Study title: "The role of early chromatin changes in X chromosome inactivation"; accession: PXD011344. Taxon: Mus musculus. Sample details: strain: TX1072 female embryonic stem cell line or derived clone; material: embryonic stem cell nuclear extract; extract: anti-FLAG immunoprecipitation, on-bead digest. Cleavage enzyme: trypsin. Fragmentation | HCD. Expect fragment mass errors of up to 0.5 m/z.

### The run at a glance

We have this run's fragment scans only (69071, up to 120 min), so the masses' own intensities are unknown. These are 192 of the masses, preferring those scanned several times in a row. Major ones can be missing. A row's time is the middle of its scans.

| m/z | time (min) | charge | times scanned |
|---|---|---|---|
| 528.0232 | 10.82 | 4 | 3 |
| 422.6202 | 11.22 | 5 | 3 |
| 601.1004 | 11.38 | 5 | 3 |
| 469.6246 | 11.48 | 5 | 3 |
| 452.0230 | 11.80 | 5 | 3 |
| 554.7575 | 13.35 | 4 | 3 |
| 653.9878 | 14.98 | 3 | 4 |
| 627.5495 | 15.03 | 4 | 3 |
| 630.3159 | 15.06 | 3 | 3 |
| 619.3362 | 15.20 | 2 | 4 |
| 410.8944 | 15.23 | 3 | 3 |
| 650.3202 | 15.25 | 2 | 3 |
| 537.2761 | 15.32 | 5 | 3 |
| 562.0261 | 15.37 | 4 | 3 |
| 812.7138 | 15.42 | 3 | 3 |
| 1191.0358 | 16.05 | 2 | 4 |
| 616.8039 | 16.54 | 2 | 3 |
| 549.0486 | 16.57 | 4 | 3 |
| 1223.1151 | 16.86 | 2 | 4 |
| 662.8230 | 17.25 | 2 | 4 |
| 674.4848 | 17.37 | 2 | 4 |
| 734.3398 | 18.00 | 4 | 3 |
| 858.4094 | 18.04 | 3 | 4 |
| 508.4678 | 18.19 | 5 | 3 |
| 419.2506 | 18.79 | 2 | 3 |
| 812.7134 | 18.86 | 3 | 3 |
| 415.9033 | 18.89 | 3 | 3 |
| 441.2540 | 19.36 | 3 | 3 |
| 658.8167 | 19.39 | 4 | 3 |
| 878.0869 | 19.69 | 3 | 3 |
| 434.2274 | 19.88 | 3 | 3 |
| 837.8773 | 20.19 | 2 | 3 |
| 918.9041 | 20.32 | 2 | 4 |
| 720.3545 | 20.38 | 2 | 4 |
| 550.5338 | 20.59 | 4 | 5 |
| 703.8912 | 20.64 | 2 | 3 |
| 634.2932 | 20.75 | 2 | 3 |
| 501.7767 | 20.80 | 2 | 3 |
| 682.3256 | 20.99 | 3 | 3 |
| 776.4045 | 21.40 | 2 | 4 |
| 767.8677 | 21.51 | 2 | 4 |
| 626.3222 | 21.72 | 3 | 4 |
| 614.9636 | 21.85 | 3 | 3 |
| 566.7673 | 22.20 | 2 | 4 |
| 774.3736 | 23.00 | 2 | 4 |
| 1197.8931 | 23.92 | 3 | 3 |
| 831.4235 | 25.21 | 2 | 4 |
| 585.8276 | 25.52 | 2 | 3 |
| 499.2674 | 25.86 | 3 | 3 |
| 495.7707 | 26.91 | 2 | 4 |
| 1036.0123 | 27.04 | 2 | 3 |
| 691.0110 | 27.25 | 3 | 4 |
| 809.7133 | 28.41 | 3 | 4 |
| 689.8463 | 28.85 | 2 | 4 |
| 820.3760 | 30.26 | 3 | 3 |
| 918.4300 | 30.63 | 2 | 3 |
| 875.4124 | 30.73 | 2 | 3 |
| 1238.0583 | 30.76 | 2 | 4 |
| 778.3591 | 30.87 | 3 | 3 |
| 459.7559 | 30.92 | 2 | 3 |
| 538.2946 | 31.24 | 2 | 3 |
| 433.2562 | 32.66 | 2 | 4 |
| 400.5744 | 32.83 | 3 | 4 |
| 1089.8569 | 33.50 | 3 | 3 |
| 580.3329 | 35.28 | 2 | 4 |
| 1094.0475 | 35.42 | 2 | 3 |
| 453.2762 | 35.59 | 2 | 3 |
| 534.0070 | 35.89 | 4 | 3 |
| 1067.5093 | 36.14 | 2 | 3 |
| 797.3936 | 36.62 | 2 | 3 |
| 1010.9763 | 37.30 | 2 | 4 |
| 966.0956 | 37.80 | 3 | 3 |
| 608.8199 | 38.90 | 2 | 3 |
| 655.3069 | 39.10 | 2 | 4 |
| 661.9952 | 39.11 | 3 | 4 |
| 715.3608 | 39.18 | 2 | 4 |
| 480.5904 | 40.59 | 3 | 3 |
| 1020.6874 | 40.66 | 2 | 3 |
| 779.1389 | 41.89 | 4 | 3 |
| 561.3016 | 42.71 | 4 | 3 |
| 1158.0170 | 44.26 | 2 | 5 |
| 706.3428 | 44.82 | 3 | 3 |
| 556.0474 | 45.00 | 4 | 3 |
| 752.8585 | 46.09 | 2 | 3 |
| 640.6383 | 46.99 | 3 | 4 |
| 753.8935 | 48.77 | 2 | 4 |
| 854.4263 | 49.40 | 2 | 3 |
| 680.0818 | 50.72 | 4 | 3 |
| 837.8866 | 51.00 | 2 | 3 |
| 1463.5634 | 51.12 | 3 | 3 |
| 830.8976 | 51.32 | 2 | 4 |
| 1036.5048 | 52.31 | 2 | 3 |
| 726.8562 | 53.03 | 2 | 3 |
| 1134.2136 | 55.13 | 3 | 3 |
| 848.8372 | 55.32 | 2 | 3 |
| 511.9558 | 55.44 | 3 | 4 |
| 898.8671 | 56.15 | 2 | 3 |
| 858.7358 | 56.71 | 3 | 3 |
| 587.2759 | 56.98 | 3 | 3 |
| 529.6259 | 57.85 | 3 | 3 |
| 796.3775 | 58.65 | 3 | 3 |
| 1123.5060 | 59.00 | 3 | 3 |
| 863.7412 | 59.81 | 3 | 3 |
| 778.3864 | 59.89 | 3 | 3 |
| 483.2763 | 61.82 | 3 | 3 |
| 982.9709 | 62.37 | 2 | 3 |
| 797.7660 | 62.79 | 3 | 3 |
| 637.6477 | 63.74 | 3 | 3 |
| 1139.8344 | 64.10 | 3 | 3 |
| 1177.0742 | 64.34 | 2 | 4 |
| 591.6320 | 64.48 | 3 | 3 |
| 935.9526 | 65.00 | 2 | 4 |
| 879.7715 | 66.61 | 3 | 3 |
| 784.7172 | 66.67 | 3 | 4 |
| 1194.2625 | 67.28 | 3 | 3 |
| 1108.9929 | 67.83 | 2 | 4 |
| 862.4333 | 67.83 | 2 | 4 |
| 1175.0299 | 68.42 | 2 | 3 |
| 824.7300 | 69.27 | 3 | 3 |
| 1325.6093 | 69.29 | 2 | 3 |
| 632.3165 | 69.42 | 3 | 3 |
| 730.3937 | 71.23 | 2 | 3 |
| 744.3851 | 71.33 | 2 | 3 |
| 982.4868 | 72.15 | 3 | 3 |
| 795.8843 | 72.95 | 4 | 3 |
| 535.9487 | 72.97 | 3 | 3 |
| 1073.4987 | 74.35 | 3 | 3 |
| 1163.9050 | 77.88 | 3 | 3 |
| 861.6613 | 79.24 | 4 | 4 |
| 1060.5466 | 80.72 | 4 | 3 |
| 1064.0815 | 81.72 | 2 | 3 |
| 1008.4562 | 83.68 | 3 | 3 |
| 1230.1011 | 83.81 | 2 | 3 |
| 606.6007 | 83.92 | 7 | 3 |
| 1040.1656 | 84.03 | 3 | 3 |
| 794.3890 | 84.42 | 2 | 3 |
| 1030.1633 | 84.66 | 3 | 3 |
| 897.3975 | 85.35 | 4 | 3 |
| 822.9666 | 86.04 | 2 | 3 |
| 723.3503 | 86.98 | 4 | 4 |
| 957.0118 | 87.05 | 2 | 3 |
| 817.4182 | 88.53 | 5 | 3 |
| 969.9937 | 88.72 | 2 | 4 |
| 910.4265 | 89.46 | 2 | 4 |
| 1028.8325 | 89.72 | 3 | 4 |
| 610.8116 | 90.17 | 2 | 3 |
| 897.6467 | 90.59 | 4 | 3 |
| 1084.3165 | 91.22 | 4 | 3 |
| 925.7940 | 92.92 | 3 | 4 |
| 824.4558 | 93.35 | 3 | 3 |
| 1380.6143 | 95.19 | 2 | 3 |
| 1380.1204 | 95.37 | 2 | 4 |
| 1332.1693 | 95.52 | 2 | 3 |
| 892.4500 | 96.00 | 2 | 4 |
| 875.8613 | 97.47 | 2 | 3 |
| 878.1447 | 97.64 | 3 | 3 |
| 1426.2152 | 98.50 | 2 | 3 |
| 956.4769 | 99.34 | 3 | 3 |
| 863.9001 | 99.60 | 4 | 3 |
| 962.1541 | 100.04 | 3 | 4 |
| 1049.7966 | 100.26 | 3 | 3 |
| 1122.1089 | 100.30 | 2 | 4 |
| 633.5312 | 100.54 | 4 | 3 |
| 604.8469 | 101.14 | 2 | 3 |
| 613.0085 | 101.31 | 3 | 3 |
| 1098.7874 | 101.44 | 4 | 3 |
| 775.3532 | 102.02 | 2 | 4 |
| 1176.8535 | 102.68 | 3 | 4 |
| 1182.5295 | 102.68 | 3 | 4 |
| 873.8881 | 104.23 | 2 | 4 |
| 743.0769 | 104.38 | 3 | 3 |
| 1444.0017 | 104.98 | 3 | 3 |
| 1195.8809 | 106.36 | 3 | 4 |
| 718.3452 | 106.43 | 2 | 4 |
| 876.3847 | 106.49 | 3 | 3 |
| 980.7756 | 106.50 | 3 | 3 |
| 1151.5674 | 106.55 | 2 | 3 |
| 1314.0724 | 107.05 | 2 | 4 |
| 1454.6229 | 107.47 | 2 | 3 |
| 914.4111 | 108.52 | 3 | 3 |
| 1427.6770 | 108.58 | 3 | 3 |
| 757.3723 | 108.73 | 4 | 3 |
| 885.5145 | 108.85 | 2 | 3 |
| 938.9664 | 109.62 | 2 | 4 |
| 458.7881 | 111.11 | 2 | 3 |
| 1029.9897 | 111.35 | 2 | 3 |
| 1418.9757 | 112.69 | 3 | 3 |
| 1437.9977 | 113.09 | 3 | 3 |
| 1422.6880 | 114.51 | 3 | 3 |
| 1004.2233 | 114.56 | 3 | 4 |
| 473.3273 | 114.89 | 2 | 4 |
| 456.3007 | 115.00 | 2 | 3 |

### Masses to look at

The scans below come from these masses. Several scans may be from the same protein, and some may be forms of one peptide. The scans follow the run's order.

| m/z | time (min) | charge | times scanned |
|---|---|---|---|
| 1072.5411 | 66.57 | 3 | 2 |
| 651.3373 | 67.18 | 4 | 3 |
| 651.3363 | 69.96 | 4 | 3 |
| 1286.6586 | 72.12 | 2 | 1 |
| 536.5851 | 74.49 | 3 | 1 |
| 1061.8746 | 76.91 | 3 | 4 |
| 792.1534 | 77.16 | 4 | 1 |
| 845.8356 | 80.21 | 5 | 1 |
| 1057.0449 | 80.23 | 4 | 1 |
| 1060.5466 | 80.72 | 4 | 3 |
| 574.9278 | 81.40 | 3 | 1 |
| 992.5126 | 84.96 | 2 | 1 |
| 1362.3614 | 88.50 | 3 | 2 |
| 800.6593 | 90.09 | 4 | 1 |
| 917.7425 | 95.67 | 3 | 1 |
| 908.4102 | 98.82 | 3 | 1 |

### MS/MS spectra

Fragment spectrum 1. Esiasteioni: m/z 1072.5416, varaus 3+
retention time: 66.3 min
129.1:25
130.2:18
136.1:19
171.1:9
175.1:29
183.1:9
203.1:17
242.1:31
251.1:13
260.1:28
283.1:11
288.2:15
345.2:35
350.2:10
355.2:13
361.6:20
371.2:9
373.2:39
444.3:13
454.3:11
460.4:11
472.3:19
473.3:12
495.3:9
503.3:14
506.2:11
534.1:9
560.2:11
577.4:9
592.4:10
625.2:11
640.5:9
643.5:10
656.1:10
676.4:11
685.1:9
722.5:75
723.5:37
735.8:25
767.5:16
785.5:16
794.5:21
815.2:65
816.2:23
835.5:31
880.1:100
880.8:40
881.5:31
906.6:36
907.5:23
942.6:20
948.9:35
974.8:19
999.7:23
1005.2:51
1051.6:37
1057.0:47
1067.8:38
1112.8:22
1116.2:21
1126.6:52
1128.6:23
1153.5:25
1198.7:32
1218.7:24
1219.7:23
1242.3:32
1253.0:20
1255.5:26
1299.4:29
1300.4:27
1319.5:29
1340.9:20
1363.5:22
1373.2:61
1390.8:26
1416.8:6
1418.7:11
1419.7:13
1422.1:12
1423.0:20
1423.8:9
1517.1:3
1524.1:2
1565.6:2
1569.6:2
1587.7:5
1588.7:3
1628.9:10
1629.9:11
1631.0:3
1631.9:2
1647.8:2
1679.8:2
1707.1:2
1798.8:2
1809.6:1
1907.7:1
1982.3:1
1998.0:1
What it could be:
- TTGIVM[Oxidation]DSGDGVTHTVPIYEGYALPH[Oxidation]AILR (0.50)
- TTGIVM[Oxidation]DSGDGVTHTVPIYEGYALP[Oxidation]HAILR (0.10)
- another sequence or form (0.40)
Source protein: Actin, cytoplasmic 1 (Actb, P60710) (or a close relative), if the peptide is right
Fragment assignments (first sequence): 175.1 y1 +R | 288.2 y2 +L | 722.5 y6 | 361.6 y6^2 | 835.5 y7 +L | 906.6 y8 +A | 1126.6 y10 +GY | 1418.7 y12 +YE | 1628.9 y14 +PI | 815.2 y14^2 | 656.1 y17^3 +HTV | 1299.4 y24^2 | 1422.1 y26^2 +VM[Oxidation] | 948.9 y26^3 | 1005.2 y28^3 +GI | 203.1 b2 +TT | 260.1 b3 +G | 373.2 b4 +I | 1587.7 b16 | 794.5 b16^2 | 1051.6 y9-H2O | 242.1 b3-H2O | 355.2 b4-H2O | 785.5 b16-H2O^2 | 345.2 a4 | 444.3 a5 | 454.3 b5-H2O or y4-H2O | 472.3 y4 or b5 | 735.8 b15-H2O^2 or y20-H2O^3 | 136.1 imm. Y | 723.5 y6 isotope | 907.5 y8 isotope | 1588.7 b16 isotope | 1629.9 y14 isotope

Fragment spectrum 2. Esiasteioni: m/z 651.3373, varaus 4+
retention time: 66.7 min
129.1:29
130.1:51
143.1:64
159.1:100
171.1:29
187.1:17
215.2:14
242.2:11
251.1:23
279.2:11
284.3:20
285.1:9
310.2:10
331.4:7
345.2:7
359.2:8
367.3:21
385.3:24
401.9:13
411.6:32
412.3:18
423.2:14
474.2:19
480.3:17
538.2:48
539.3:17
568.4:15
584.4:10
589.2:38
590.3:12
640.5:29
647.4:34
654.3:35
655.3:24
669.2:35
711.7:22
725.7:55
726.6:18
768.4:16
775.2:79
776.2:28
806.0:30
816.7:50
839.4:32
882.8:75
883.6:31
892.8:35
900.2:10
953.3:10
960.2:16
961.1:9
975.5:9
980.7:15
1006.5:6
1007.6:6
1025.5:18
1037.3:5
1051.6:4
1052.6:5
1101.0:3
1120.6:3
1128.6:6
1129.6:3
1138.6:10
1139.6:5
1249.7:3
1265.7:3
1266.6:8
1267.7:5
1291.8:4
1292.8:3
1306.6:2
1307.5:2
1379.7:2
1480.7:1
What it could be:
- GILTLK[Methyl]YPIEHGIVTNWDDM[Oxidation]EK (0.60)
- another sequence or form (0.40)
Source protein: Actin, cytoplasmic 1 (Actb, P60710) (or a close relative), if the peptide is right
Fragment assignments: 423.2 y3 +M[Oxidation]EK | 538.2 y4 +D | 839.4 y6 +WD | 953.3 y7 +N | 1266.6 y10 +IVT | 171.1 b2 +GI | 284.3 b3 +L | 385.3 b4 +T | 669.2 b12^2 | 725.7 b13^2 +I | 775.2 b14^2 +V | 882.8 b16^2 +TN | 975.5 b17^2 +W | 129.1 y1-H2O | 130.1 y1-NH3 | 1249.7 y10-NH3 | 1306.6 y11-NH3 | 367.3 b4-H2O | 480.3 b5-H2O | 816.7 b15-H2O^2 | 143.1 a2 | 568.4 y14^3 or y9-H2O^2 | 640.5 b6 or b11^2 | 159.1 imm. W | 539.3 y4 isotope | 1267.7 y10 isotope

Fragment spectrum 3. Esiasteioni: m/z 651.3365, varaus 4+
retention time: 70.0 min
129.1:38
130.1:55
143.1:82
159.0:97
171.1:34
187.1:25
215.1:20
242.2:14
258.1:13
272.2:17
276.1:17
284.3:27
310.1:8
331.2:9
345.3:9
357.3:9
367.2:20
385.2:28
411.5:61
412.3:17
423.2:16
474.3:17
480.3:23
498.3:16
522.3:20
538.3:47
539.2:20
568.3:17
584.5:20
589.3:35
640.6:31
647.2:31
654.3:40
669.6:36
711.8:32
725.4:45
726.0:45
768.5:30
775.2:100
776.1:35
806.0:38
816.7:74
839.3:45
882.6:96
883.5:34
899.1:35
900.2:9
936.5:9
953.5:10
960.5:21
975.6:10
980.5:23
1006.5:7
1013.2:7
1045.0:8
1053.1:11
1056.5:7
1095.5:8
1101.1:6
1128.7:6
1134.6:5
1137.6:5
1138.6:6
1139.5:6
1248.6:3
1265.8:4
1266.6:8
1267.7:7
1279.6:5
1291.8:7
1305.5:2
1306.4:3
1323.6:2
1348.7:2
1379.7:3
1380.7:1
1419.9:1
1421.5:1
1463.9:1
What it could be:
- GILTLK[Methyl]YPIEHGIVTNWDDM[Oxidation]EK (0.85)
- another sequence or form (0.15)
Source protein: Actin, cytoplasmic 1 (Actb, P60710) (or a close relative)
Fragment assignments: 276.1 y2 +EK | 423.2 y3 +M[Oxidation] | 538.3 y4 +D | 839.3 y6 +WD | 953.5 y7 +N | 1266.6 y10 +IVT | 1323.6 y11 +G | 1053.1 y17^2 | 171.1 b2 +GI | 284.3 b3 +L | 385.2 b4 +T | 498.3 b5 +L | 1279.6 b11 | 640.6 b11^2 | 725.4 b13^2 +GI | 775.2 b14^2 +V | 882.6 b16^2 +TN | 975.6 b17^2 +W | 129.1 y1-H2O | 130.1 y1-NH3 | 258.1 y2-H2O | 1248.6 y10-H2O | 367.2 b4-H2O | 480.3 b5-H2O | 816.7 b15-H2O^2 | 143.1 a2 | 357.3 a4 | 568.3 y14^3 or y9-H2O^2 | 647.2 prec-H2O^4 | 159.0 imm. W | 539.2 y4 isotope | 1267.7 y10 isotope

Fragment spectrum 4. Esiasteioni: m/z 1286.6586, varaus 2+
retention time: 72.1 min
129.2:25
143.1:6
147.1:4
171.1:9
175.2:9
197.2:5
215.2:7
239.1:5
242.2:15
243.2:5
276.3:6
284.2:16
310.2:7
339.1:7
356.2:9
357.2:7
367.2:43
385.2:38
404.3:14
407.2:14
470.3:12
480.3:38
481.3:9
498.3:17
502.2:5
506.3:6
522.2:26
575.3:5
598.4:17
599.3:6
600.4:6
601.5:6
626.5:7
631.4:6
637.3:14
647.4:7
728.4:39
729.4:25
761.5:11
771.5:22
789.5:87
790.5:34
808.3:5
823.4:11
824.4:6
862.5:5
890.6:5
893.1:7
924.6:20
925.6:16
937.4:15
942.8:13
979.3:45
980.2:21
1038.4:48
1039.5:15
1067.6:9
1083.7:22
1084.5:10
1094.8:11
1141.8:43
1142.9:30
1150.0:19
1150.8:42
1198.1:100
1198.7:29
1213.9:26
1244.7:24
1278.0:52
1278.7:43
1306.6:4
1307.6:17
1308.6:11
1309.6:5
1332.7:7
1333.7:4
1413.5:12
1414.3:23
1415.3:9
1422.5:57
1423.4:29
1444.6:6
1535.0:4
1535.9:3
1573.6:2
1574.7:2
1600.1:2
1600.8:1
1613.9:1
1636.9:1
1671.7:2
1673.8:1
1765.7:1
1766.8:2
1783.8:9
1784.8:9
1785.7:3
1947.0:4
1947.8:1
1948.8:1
Against scan 3, this peptide measures about 30.01 Da lighter. Recurring here: scan 3's b2, b3, b4, b5 and y2.
What it could be:
- GILTLKYPIEHGIVTNWDDMEK (0.99)
Source protein: Actin, cytoplasmic 1 (Actb, P60710) (or a close relative)
Fragment assignments: 147.1 y1 +K | 276.3 y2 +E | 407.2 y3 +M | 522.2 y4 +D | 637.3 y5 +D | 823.4 y6 +W | 937.4 y7 +N | 1038.4 y8 +T | 1307.6 y11 +GIV | 1444.6 y12 +H | 1783.8 y15 +PIE | 1947.0 y16 +Y | 1094.8 y18^2 +LK | 171.1 b2 +GI | 284.2 b3 +L | 385.2 b4 +T | 498.3 b5 +L | 626.5 b6 +K | 789.5 b7 +Y | 1535.0 b14 | 1083.7 b19^2 | 1213.9 b21^2 +ME | 129.2 y1-H2O | 1765.7 y15-H2O | 1766.8 y15-NH3 | 367.2 b4-H2O | 480.3 b5-H2O | 771.5 b7-H2O | 143.1 a2 | 470.3 a5 | 598.4 a6 | 761.5 a7 | 1278.0 prec-H2O^2 | 481.3 b5-H2O isotope | 790.5 b7 isotope | 824.4 y6 isotope | 1039.5 y8 isotope | 1308.6 y11 isotope | 1535.9 b14 isotope | 1784.8 y15 isotope | 1947.8 y16 isotope

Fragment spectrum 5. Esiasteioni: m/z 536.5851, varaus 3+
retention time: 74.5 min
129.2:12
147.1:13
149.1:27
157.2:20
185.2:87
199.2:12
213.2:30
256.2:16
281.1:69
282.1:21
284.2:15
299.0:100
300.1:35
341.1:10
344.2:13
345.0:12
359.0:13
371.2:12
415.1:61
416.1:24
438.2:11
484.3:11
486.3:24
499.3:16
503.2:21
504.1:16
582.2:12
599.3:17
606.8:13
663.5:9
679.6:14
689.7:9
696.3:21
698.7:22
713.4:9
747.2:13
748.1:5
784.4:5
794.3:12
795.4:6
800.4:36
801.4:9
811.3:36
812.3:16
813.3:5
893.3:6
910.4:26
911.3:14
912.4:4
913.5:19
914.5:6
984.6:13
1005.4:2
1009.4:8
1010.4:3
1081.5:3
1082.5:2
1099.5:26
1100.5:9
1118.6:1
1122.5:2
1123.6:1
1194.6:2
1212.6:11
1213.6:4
What it could be:
- DDIAALVVDNGSGMCK (0.99)
Source protein: Actin, cytoplasmic 1 (Actb, P60710)
Fragment assignments: 147.1 y1 +K | 438.2 y4 +GMC | 582.2 y6 +GS | 696.3 y7 +N | 811.3 y8 +D | 910.4 y9 +V | 1009.4 y10 +V | 1122.5 y11 +L | 689.7 y14^2 +IAA | 747.2 y15^2 +D | 344.2 b3 +DDI | 415.1 b4 +A | 486.3 b5 +A | 599.3 b6 +L | 129.2 y1-H2O | 794.3 y8-NH3 | 893.3 y9-NH3 | 416.1 b4 isotope | 795.4 y8-NH3 isotope | 812.3 y8 isotope | 911.3 y9 isotope | 1010.4 y10 isotope | 1123.6 y11 isotope

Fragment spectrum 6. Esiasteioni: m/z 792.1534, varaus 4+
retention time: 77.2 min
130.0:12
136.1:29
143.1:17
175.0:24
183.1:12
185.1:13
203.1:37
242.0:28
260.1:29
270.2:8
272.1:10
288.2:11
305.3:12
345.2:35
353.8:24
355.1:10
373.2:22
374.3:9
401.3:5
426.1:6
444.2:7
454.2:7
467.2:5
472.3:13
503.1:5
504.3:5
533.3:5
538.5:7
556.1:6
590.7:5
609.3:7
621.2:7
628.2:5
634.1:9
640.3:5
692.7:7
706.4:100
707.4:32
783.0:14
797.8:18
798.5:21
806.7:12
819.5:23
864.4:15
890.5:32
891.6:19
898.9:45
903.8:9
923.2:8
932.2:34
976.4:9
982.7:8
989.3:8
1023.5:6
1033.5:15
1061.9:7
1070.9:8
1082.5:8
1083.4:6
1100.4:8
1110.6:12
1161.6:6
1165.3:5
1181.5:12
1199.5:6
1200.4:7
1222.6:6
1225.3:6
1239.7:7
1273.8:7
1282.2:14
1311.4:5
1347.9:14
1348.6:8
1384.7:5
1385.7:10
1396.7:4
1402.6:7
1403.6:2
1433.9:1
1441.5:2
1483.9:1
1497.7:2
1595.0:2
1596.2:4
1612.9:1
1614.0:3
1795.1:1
What it could be: no confident match

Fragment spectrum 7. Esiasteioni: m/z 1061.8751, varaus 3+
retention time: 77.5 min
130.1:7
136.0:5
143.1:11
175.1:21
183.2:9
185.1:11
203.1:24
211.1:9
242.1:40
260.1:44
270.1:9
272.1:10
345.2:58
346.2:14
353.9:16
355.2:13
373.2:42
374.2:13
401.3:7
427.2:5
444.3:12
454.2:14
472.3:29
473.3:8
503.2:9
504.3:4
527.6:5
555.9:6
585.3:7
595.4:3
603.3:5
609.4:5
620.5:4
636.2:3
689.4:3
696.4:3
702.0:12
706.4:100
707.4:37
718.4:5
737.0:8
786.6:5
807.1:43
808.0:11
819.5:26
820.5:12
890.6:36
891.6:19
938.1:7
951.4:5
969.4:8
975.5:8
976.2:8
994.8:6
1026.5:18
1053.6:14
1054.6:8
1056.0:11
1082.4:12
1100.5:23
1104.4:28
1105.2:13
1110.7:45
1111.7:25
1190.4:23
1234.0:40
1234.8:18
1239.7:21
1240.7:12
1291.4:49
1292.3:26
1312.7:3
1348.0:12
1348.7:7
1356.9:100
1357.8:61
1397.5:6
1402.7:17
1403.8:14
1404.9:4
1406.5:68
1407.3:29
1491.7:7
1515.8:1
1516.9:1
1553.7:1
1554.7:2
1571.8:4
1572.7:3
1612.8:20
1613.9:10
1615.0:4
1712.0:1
What it could be:
- TTGIVMDSGDGVTHTVPIYEGYALPHAILR (0.99)
Source protein: Actin, cytoplasmic 1 (Actb, P60710) (or a close relative)
Fragment assignments: 175.1 y1 +R | 401.3 y3 +IL | 609.4 y5 +HA | 706.4 y6 +P | 353.9 y6^2 | 819.5 y7 +L | 890.6 y8 +A | 1053.6 y9 +Y | 1110.7 y10 +G | 555.9 y10^2 | 1239.7 y11 +E | 620.5 y11^2 | 1402.7 y12 +Y | 702.0 y12^2 | 1515.8 y13 +I | 1612.8 y14 +P | 807.1 y14^2 | 1712.0 y15 +V | 1026.5 y18^2 +THT | 1104.4 y20^2 +GV | 1190.4 y22^2 +GD | 1234.0 y23^2 +S | 1291.4 y24^2 +D | 1406.5 y26^2 +VM | 938.1 y26^3 | 994.8 y28^3 +GI | 203.1 b2 +TT | 260.1 b3 +G | 373.2 b4 +I | 603.3 b6 +VM | 718.4 b7 +D | 737.0 b15^2 | 1571.8 b16 +V | 786.6 b16^2 | 270.1 y2-H2O | 689.4 y6-NH3 | 185.1 b2-H2O | 242.1 b3-H2O | 355.2 b4-H2O | 585.3 b6-H2O | 1553.7 b16-H2O | 345.2 a4 | 444.3 a5 | 454.2 b5-H2O or y4-H2O | 472.3 y4 or b5 | 1356.9 y25^2 or b26^2 | 1056.0 prec-H2O^3 | 136.0 imm. Y | 374.2 b4 isotope | 707.4 y6 isotope | 820.5 y7 isotope | 1054.6 y9 isotope | 1111.7 y10 isotope | 1240.7 y11 isotope | 1403.8 y12 isotope | 1516.9 y13 isotope | 1572.7 b16 isotope | 1613.9 y14 isotope

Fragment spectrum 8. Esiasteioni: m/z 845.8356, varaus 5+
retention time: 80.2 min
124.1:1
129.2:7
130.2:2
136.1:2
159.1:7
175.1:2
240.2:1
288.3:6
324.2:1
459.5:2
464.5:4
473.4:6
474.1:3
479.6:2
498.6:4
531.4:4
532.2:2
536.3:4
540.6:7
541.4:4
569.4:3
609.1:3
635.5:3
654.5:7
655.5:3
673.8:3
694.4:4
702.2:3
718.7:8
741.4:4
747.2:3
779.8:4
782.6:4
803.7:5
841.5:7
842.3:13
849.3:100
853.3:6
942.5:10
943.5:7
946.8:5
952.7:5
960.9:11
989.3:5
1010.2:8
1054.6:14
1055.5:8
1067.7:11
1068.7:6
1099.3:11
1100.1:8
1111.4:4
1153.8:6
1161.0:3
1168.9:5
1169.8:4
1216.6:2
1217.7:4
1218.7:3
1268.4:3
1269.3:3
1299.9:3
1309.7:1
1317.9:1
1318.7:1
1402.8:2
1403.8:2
What it could be:
- RGILTLKYPIEHGIVTNWDDMEKIWHHTFYNELR (0.99)
Source protein: Actin, cytoplasmic 1 (Actb, P60710) (or a close relative)
Fragment assignments: 175.1 y1 +R | 288.3 y2 +L | 531.4 y4 +NE | 694.4 y5 +Y | 841.5 y6 +F | 942.5 y7 +T | 1216.6 y9 +HH | 952.7 y14^2 | 1067.7 y16^2 +DD | 1217.7 y18^2 +NW | 1268.4 y19^2 +T | 654.5 b6 | 782.6 b7 +K | 473.4 b8^2 +Y | 129.2 a1 | 842.3 prec-H2O^5 | 136.1 imm. Y | 159.1 imm. W | 655.5 b6 isotope | 943.5 y7 isotope

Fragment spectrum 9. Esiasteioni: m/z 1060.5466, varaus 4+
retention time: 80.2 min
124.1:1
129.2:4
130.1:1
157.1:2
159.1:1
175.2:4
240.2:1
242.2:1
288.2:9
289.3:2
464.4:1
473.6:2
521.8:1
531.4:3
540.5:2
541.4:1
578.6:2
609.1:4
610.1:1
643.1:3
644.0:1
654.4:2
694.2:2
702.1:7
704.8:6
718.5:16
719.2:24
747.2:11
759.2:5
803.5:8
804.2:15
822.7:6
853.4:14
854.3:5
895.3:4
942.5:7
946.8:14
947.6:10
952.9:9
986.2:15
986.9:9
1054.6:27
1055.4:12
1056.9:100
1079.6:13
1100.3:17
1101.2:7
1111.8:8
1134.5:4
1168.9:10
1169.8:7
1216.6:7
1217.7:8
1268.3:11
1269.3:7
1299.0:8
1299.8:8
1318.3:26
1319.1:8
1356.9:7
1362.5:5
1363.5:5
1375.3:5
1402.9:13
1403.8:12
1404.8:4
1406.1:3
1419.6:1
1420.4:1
Compared with scan 8, the neutral mass is about 14.02 Da heavier. The peaks in common include that scan's y1, y2, y7, y14^2, y18^2 and y19^2.
What it could be:
- RGILTLK[Methyl]YPIEHGIVTNWDDMEKIWHHTFYNELR (0.98)
Source protein: Actin, cytoplasmic 1 (Actb, P60710) (or a close relative)
Fragment assignments: 175.2 y1 +R | 288.2 y2 +L | 942.5 y7 | 1079.6 y8 +H | 540.5 y8^2 | 609.1 y9^2 +H | 1402.9 y10 +W | 702.1 y10^2 | 822.7 y12^2 +KI | 952.9 y14^2 +ME | 1217.7 y18^2 | 1268.3 y19^2 +T | 1056.9 b9 | 718.5 b12^2 +IEH | 747.2 b13^2 +G | 853.4 b15^2 +IV | 1168.9 b20^2 | 946.8 b24^3 | 1054.6 b26^3 +WH | 1100.3 b27^3 +H | 1299.0 b11 or b22^2 | 1403.8 y10 isotope

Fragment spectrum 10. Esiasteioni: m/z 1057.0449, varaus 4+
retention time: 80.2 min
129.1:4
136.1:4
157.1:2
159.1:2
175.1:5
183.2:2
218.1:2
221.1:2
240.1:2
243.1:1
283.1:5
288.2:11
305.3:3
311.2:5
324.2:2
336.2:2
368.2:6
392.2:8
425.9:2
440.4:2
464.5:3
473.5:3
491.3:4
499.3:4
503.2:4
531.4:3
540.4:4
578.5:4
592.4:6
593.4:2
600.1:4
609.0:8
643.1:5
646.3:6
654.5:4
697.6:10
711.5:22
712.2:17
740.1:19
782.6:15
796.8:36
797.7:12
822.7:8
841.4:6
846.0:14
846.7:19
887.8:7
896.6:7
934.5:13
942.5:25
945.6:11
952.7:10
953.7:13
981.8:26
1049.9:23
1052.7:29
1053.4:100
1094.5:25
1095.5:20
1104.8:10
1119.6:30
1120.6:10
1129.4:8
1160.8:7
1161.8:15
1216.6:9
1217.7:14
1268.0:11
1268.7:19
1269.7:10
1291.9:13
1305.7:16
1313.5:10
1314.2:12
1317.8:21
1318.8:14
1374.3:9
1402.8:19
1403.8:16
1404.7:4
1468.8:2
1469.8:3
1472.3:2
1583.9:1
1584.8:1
Same neutral mass as scan 8, in a different charge state and at about the same time. Recurring here: scan 8's y2, y4, y6, y7, y9, y14^2, y18^2 and y19^2.
What it could be:
- RGILTLKYPIEHGIVTNWDDMEKIWHHTFYNELR (0.99)
Source protein: Actin, cytoplasmic 1 (Actb, P60710) (or a close relative)
Fragment assignments: 175.1 y1 +R | 288.2 y2 +L | 531.4 y4 +NE | 841.4 y6 +FY | 942.5 y7 +T | 540.4 y8^2 +H | 1216.6 y9 +H | 609.0 y9^2 | 822.7 y12^2 +KIW | 952.7 y14^2 +ME | 1160.8 y17^2 +WDD | 1217.7 y18^2 +N | 1268.0 y19^2 +T | 1317.8 y20^2 +V | 1374.3 y21^2 +I | 1094.5 y26^3 | 440.4 b4 | 654.5 b6 +TL | 782.6 b7 +K | 392.2 b7^2 | 945.6 b8 +Y | 473.5 b8^2 | 578.5 b10^2 +PI | 643.1 b11^2 +E | 711.5 b12^2 +H | 740.1 b13^2 +G | 796.8 b14^2 +I | 896.6 b16^2 +VT | 953.7 b17^2 +N | 1161.8 b20^2 +WDD | 1291.9 b22^2 +ME | 1049.9 b26^3 | 1313.5 b32^3 | 129.1 a1 | 846.0 y19^3 or b15^2 | 1402.8 y10 or y22^2 | 1052.7 prec-H2O^4 | 136.1 imm. Y | 159.1 imm. W

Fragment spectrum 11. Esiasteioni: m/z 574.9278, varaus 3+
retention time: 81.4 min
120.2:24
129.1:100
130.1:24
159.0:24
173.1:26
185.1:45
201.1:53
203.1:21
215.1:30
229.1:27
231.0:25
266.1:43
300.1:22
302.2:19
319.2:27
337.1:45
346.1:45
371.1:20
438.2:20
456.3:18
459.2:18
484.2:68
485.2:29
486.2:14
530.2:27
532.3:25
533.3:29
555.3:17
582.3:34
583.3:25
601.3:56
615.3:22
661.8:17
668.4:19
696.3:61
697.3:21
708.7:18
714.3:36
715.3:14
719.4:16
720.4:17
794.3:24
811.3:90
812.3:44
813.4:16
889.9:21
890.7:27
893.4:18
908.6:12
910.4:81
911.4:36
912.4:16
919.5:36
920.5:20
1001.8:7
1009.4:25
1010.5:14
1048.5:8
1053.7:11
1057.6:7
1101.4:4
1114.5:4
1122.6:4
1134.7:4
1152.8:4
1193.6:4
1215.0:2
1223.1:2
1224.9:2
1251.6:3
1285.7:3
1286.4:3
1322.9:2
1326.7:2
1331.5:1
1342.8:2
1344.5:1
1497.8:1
Relative to scan 5, the neutral mass is about 115.03 Da heavier. Recurring here: that scan's y4, y6, y7, y8, y9, y10 and y11. Moved by the same mass: that scan's b3 to 459.2 (b4 here), b4 to 530.2 (b5 here), b5 to 601.3 (b6 here), b6 to 714.3 (b7 here).
What it could be:
- DDDIAALVVDNGSGMCK (0.99)
Source protein: Actin, cytoplasmic 1 (Actb, P60710)
Fragment assignments: 438.2 y4 | 582.3 y6 +GS | 696.3 y7 +N | 811.3 y8 +D | 910.4 y9 +V | 1009.4 y10 +V | 1122.6 y11 +L | 1193.6 y12 +A | 231.0 b2 +DD | 346.1 b3 +D | 459.2 b4 +I | 530.2 b5 +A | 601.3 b6 +A | 714.3 b7 +L | 1285.7 b13 | 129.1 y1-H2O | 794.3 y8-NH3 | 893.4 y9-NH3 | 203.1 a2 | 697.3 y7 isotope | 715.3 b7 isotope | 812.3 y8 isotope | 911.4 y9 isotope | 1010.5 y10 isotope

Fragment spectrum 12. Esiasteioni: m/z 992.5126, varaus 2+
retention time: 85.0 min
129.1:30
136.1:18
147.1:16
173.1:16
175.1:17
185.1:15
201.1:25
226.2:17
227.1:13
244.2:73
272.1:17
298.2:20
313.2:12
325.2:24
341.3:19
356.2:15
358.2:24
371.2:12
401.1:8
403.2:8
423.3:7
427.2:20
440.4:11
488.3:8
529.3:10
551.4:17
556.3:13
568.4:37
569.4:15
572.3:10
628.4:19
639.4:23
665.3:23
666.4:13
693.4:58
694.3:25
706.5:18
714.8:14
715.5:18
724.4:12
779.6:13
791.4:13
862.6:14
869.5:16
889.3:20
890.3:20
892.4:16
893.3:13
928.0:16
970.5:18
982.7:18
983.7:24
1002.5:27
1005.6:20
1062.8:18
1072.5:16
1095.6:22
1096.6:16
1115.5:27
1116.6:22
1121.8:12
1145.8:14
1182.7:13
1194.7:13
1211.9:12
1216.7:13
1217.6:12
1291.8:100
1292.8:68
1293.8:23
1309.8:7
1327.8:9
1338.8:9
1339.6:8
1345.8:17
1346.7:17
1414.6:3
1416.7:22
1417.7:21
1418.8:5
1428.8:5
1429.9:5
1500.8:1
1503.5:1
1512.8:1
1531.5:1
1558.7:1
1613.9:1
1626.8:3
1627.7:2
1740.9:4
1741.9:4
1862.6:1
What it could be:
- VAPE[Dehydrated]EHPM[Oxidation]LLTEAPLNPK (0.45)
- VAPEE[Dehydrated]HPM[Oxidation]LLTEAPLNPK (0.40)
- another sequence or form (0.15)
Source protein: a variant or close relative of Actin, cytoplasmic 1 (Actb, P60710)
Fragment assignments (first sequence): 147.1 y1 +K | 244.2 y2 +P | 358.2 y3 +N | 568.4 y5 +PL | 639.4 y6 +A | 869.5 y8 +TE | 982.7 y9 +L | 1095.6 y10 +L | 889.3 b8 | 1002.5 b9 +L | 1115.5 b10 +L | 1216.7 b11 +T | 1345.8 b12 +E | 1416.7 b13 +A | 1626.8 b15 +PL | 1740.9 b16 +N | 129.1 y1-H2O | 226.2 y2-H2O | 341.3 y3-NH3 | 551.4 y5-NH3 | 724.4 b7-H2O | 1327.8 b12-H2O | 983.7 prec-H2O^2 | 569.4 y5 isotope | 1096.6 y10 isotope | 1116.6 b10 isotope | 1217.6 b11 isotope | 1346.7 b12 isotope | 1417.7 b13 isotope | 1627.7 b15 isotope | 1741.9 b16 isotope

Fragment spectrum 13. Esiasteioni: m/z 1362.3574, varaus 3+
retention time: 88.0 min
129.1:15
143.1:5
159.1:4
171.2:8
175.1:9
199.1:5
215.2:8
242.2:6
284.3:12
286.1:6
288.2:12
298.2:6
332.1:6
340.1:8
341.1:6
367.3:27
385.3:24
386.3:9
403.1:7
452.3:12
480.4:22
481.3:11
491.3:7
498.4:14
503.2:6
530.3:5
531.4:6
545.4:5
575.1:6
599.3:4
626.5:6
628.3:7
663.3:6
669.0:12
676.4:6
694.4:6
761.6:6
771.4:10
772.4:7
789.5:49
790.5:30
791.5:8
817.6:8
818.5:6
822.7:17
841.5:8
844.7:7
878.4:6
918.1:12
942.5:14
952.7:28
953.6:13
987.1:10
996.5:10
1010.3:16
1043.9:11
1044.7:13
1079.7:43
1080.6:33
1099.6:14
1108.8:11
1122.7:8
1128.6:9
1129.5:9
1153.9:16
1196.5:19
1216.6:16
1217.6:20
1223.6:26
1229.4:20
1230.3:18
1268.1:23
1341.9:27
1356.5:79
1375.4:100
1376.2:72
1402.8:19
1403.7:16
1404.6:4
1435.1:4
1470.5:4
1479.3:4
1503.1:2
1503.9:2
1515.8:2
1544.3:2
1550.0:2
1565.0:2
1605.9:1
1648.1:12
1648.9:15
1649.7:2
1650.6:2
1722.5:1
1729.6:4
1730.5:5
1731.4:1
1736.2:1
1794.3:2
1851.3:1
Relative to scan 8, this peptide measures about 140.09 Da lighter. Recurring here: scan 8's y1, y2, y4, y5, y6, y7 and y9.
What it could be:
- GILTLKYPIEHGIVTNWDDM[Oxidation]EKIWHHTFYNELR (0.70)
- GILTLKYPIEH[Oxidation]GIVTNWDDMEKIWHHTFYNELR (0.25)
- GILTLKYPIEHGIVTNW[Oxidation]DDMEKIWHHTFYNELR (0.05)
Source protein: Actin, cytoplasmic 1 (Actb, P60710) (or a close relative)
Fragment assignments (first sequence): 175.1 y1 +R | 288.2 y2 +L | 531.4 y4 +NE | 694.4 y5 +Y | 841.5 y6 +F | 942.5 y7 +T | 1079.7 y8 +H | 1216.6 y9 +H | 1402.8 y10 +W | 1515.8 y11 +I | 822.7 y12^2 +K | 817.6 y18^3 | 1479.3 y23^2 | 1648.9 y26^2 +PIE | 1099.6 y26^3 | 1730.5 y27^2 +Y | 171.2 b2 +GI | 284.3 b3 +L | 385.3 b4 +T | 498.4 b5 +L | 626.5 b6 +K | 789.5 b7 +Y | 1128.6 b10 +PIE | 676.4 y5-H2O | 367.3 b4-H2O | 480.4 b5-H2O | 761.6 a7 | 1356.5 prec-H2O^3 | 159.1 imm. W | 790.5 b7 isotope | 1080.6 y8 isotope | 1403.7 y10 isotope

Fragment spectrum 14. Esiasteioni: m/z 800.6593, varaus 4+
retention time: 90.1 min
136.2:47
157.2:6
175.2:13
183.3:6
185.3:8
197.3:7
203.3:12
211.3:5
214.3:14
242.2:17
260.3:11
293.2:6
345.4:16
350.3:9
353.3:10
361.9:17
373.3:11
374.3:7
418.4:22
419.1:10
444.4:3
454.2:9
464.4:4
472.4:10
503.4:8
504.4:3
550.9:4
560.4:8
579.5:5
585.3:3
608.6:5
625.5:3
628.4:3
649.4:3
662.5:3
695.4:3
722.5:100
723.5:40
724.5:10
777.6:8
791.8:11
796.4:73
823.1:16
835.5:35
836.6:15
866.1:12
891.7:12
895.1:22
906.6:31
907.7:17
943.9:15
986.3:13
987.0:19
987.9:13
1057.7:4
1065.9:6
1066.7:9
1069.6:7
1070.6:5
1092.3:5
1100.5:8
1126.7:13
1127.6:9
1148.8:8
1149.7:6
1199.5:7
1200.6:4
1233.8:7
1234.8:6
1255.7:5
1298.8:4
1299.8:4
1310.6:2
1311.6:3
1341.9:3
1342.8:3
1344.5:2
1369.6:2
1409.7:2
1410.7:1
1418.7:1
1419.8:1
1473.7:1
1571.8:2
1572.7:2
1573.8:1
Relative to scan 7, the neutral mass is about 16.00 Da heavier. The peaks in common include that scan's b2, b3, b4, b16 and y1. Shifted by that mass, divided by the ion's charge: scan 7's y5 to 625.5, y6 to 722.5, y6^2 to 361.9, y7 to 835.5, y8 to 906.6.
What it could be:
- TTGIVMDSGDGVTHTVPIYEGYALPH[Oxidation]AILR (0.65)
- TTGIVMDSGDGVTHTVPIYEGYALP[Oxidation]HAILR (0.05)
- another sequence or form (0.30)
Source protein: Actin, cytoplasmic 1 (Actb, P60710) (or a close relative), if the peptide is right
Fragment assignments (first sequence): 175.2 y1 +R | 472.4 y4 +AIL | 625.5 y5 +H[Oxidation] | 722.5 y6 +P | 361.9 y6^2 | 835.5 y7 +L | 418.4 y7^2 | 906.6 y8 +A | 1069.6 y9 +Y | 1126.7 y10 +G | 1255.7 y11 +E | 628.4 y11^2 | 1418.7 y12 +Y | 203.3 b2 +TT | 260.3 b3 +G | 373.3 b4 +I | 1571.8 b16 | 891.7 b18^2 +PI | 157.2 y1-H2O | 242.2 b3-H2O | 585.3 b6-H2O | 345.4 a4 | 444.4 a5 | 796.4 prec-H2O^4 | 136.2 imm. Y | 723.5 y6 isotope | 836.6 y7 isotope | 907.7 y8 isotope | 1070.6 y9 isotope | 1127.6 y10 isotope | 1572.7 b16 isotope

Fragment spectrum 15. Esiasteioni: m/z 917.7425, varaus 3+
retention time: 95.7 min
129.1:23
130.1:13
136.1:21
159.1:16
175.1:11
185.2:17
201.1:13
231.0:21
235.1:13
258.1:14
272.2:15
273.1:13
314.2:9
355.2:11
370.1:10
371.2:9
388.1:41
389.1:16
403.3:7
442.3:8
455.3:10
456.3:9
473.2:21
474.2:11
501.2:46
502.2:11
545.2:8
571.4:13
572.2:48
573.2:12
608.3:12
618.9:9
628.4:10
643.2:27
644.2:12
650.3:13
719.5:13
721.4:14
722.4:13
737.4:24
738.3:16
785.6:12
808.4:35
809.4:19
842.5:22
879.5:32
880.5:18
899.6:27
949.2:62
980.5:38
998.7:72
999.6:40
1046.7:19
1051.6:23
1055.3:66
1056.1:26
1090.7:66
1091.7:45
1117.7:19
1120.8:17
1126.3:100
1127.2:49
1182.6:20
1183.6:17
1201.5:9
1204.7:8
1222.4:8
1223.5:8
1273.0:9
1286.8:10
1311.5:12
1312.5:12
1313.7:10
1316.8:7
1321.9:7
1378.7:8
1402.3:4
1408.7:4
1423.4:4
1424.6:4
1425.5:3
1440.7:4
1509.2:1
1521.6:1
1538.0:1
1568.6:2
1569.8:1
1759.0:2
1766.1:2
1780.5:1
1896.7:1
What it could be: no peptide assigned

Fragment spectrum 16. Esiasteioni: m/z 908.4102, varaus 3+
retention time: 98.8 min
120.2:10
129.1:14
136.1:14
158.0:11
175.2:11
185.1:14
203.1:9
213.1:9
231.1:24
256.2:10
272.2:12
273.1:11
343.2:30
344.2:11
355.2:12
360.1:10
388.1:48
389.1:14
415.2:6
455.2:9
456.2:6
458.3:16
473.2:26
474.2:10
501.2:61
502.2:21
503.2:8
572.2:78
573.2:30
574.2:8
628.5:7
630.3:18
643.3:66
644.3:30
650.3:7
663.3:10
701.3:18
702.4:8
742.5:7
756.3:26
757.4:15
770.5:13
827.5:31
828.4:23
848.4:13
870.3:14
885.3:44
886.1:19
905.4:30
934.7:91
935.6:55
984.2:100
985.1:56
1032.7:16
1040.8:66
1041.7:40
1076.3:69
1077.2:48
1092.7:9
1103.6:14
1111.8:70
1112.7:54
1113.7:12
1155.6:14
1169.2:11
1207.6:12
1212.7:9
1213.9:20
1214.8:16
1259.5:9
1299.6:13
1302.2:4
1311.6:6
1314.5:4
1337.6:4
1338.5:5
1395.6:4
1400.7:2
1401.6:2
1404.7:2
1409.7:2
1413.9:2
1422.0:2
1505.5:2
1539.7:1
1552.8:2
What it could be:
- [Carbamyl]-DDDIAALVVDNGSGMCKAGFAGDDAPR (0.35)
- another sequence or form (0.65)
Source protein: Actin, cytoplasmic 1 (Actb, P60710), if the peptide is right
Fragment assignments: 175.2 y1 +R | 272.2 y2 +P | 343.2 y3 +A | 458.3 y4 +D | 630.3 y6 +GD | 701.3 y7 +A | 848.4 y8 +F | 905.4 y9 +G | 1207.6 y12 +CKA | 1338.5 y13 +M | 1395.6 y14 +G | 1539.7 y16 +GS | 770.5 y16^2 | 827.5 y17^2 +N | 885.3 y18^2 +D | 934.7 y19^2 +V | 984.2 y20^2 +V | 1040.8 y21^2 +L | 1111.8 y23^2 +AA | 158.0 y1-NH3 | 1311.6 b13-NH3 | 1076.3 y22^2 or b22^2 | 120.2 imm. F | 702.4 y7 isotope

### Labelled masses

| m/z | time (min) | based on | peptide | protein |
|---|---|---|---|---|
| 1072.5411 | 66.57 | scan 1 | TTGIVM[Oxidation]DSGDGVTHTVPIYEGYALPH[Oxidation]AILR (uncertain) | Actb (or a close relative), if the peptide is right |
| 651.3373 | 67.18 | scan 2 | GILTLK[Methyl]YPIEHGIVTNWDDM[Oxidation]EK (uncertain) | Actb (or a close relative), if the peptide is right |
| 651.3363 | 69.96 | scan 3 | GILTLK[Methyl]YPIEHGIVTNWDDM[Oxidation]EK | Actb (or a close relative) |
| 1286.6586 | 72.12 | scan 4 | GILTLKYPIEHGIVTNWDDMEK | Actb (or a close relative) |
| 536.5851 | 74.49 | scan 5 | DDIAALVVDNGSGMCK | Actb |
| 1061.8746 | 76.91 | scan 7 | TTGIVMDSGDGVTHTVPIYEGYALPHAILR | Actb (or a close relative) |
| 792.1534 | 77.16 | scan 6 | no label | - |
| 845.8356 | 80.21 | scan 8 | RGILTLKYPIEHGIVTNWDDMEKIWHHTFYNELR | Actb (or a close relative) |
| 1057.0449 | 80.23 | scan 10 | RGILTLKYPIEHGIVTNWDDMEKIWHHTFYNELR | Actb (or a close relative) |
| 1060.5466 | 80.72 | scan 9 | RGILTLK[Methyl]YPIEHGIVTNWDDMEKIWHHTFYNELR | Actb (or a close relative) |
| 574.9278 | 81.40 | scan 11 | DDDIAALVVDNGSGMCK | Actb |
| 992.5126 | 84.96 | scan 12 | VAPE[Dehydrated]EHPM[Oxidation]LLTEAPLNPK (site uncertain) | a variant or close relative of Actb |
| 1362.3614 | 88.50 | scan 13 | GILTLKYPIEHGIVTNWDDM[Oxidation]EKIWHHTFYNELR (site uncertain) | Actb (or a close relative) |
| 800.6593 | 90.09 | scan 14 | TTGIVMDSGDGVTHTVPIYEGYALPH[Oxidation]AILR (uncertain) | Actb (or a close relative), if the peptide is right |
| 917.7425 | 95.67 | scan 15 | no label | - |
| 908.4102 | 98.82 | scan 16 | [Carbamyl]-DDDIAALVVDNGSGMCKAGFAGDDAPR (only a guess) | Actb, if the peptide is right |

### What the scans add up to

- Scans 3, 4, 5, 7, 8, 9, 10, 11, 12 and 13: 7 peptides of Actin, cytoplasmic 1 (Actb, P60710) or of its close relatives. Scans 1, 2, 14 and 16 may belong here too.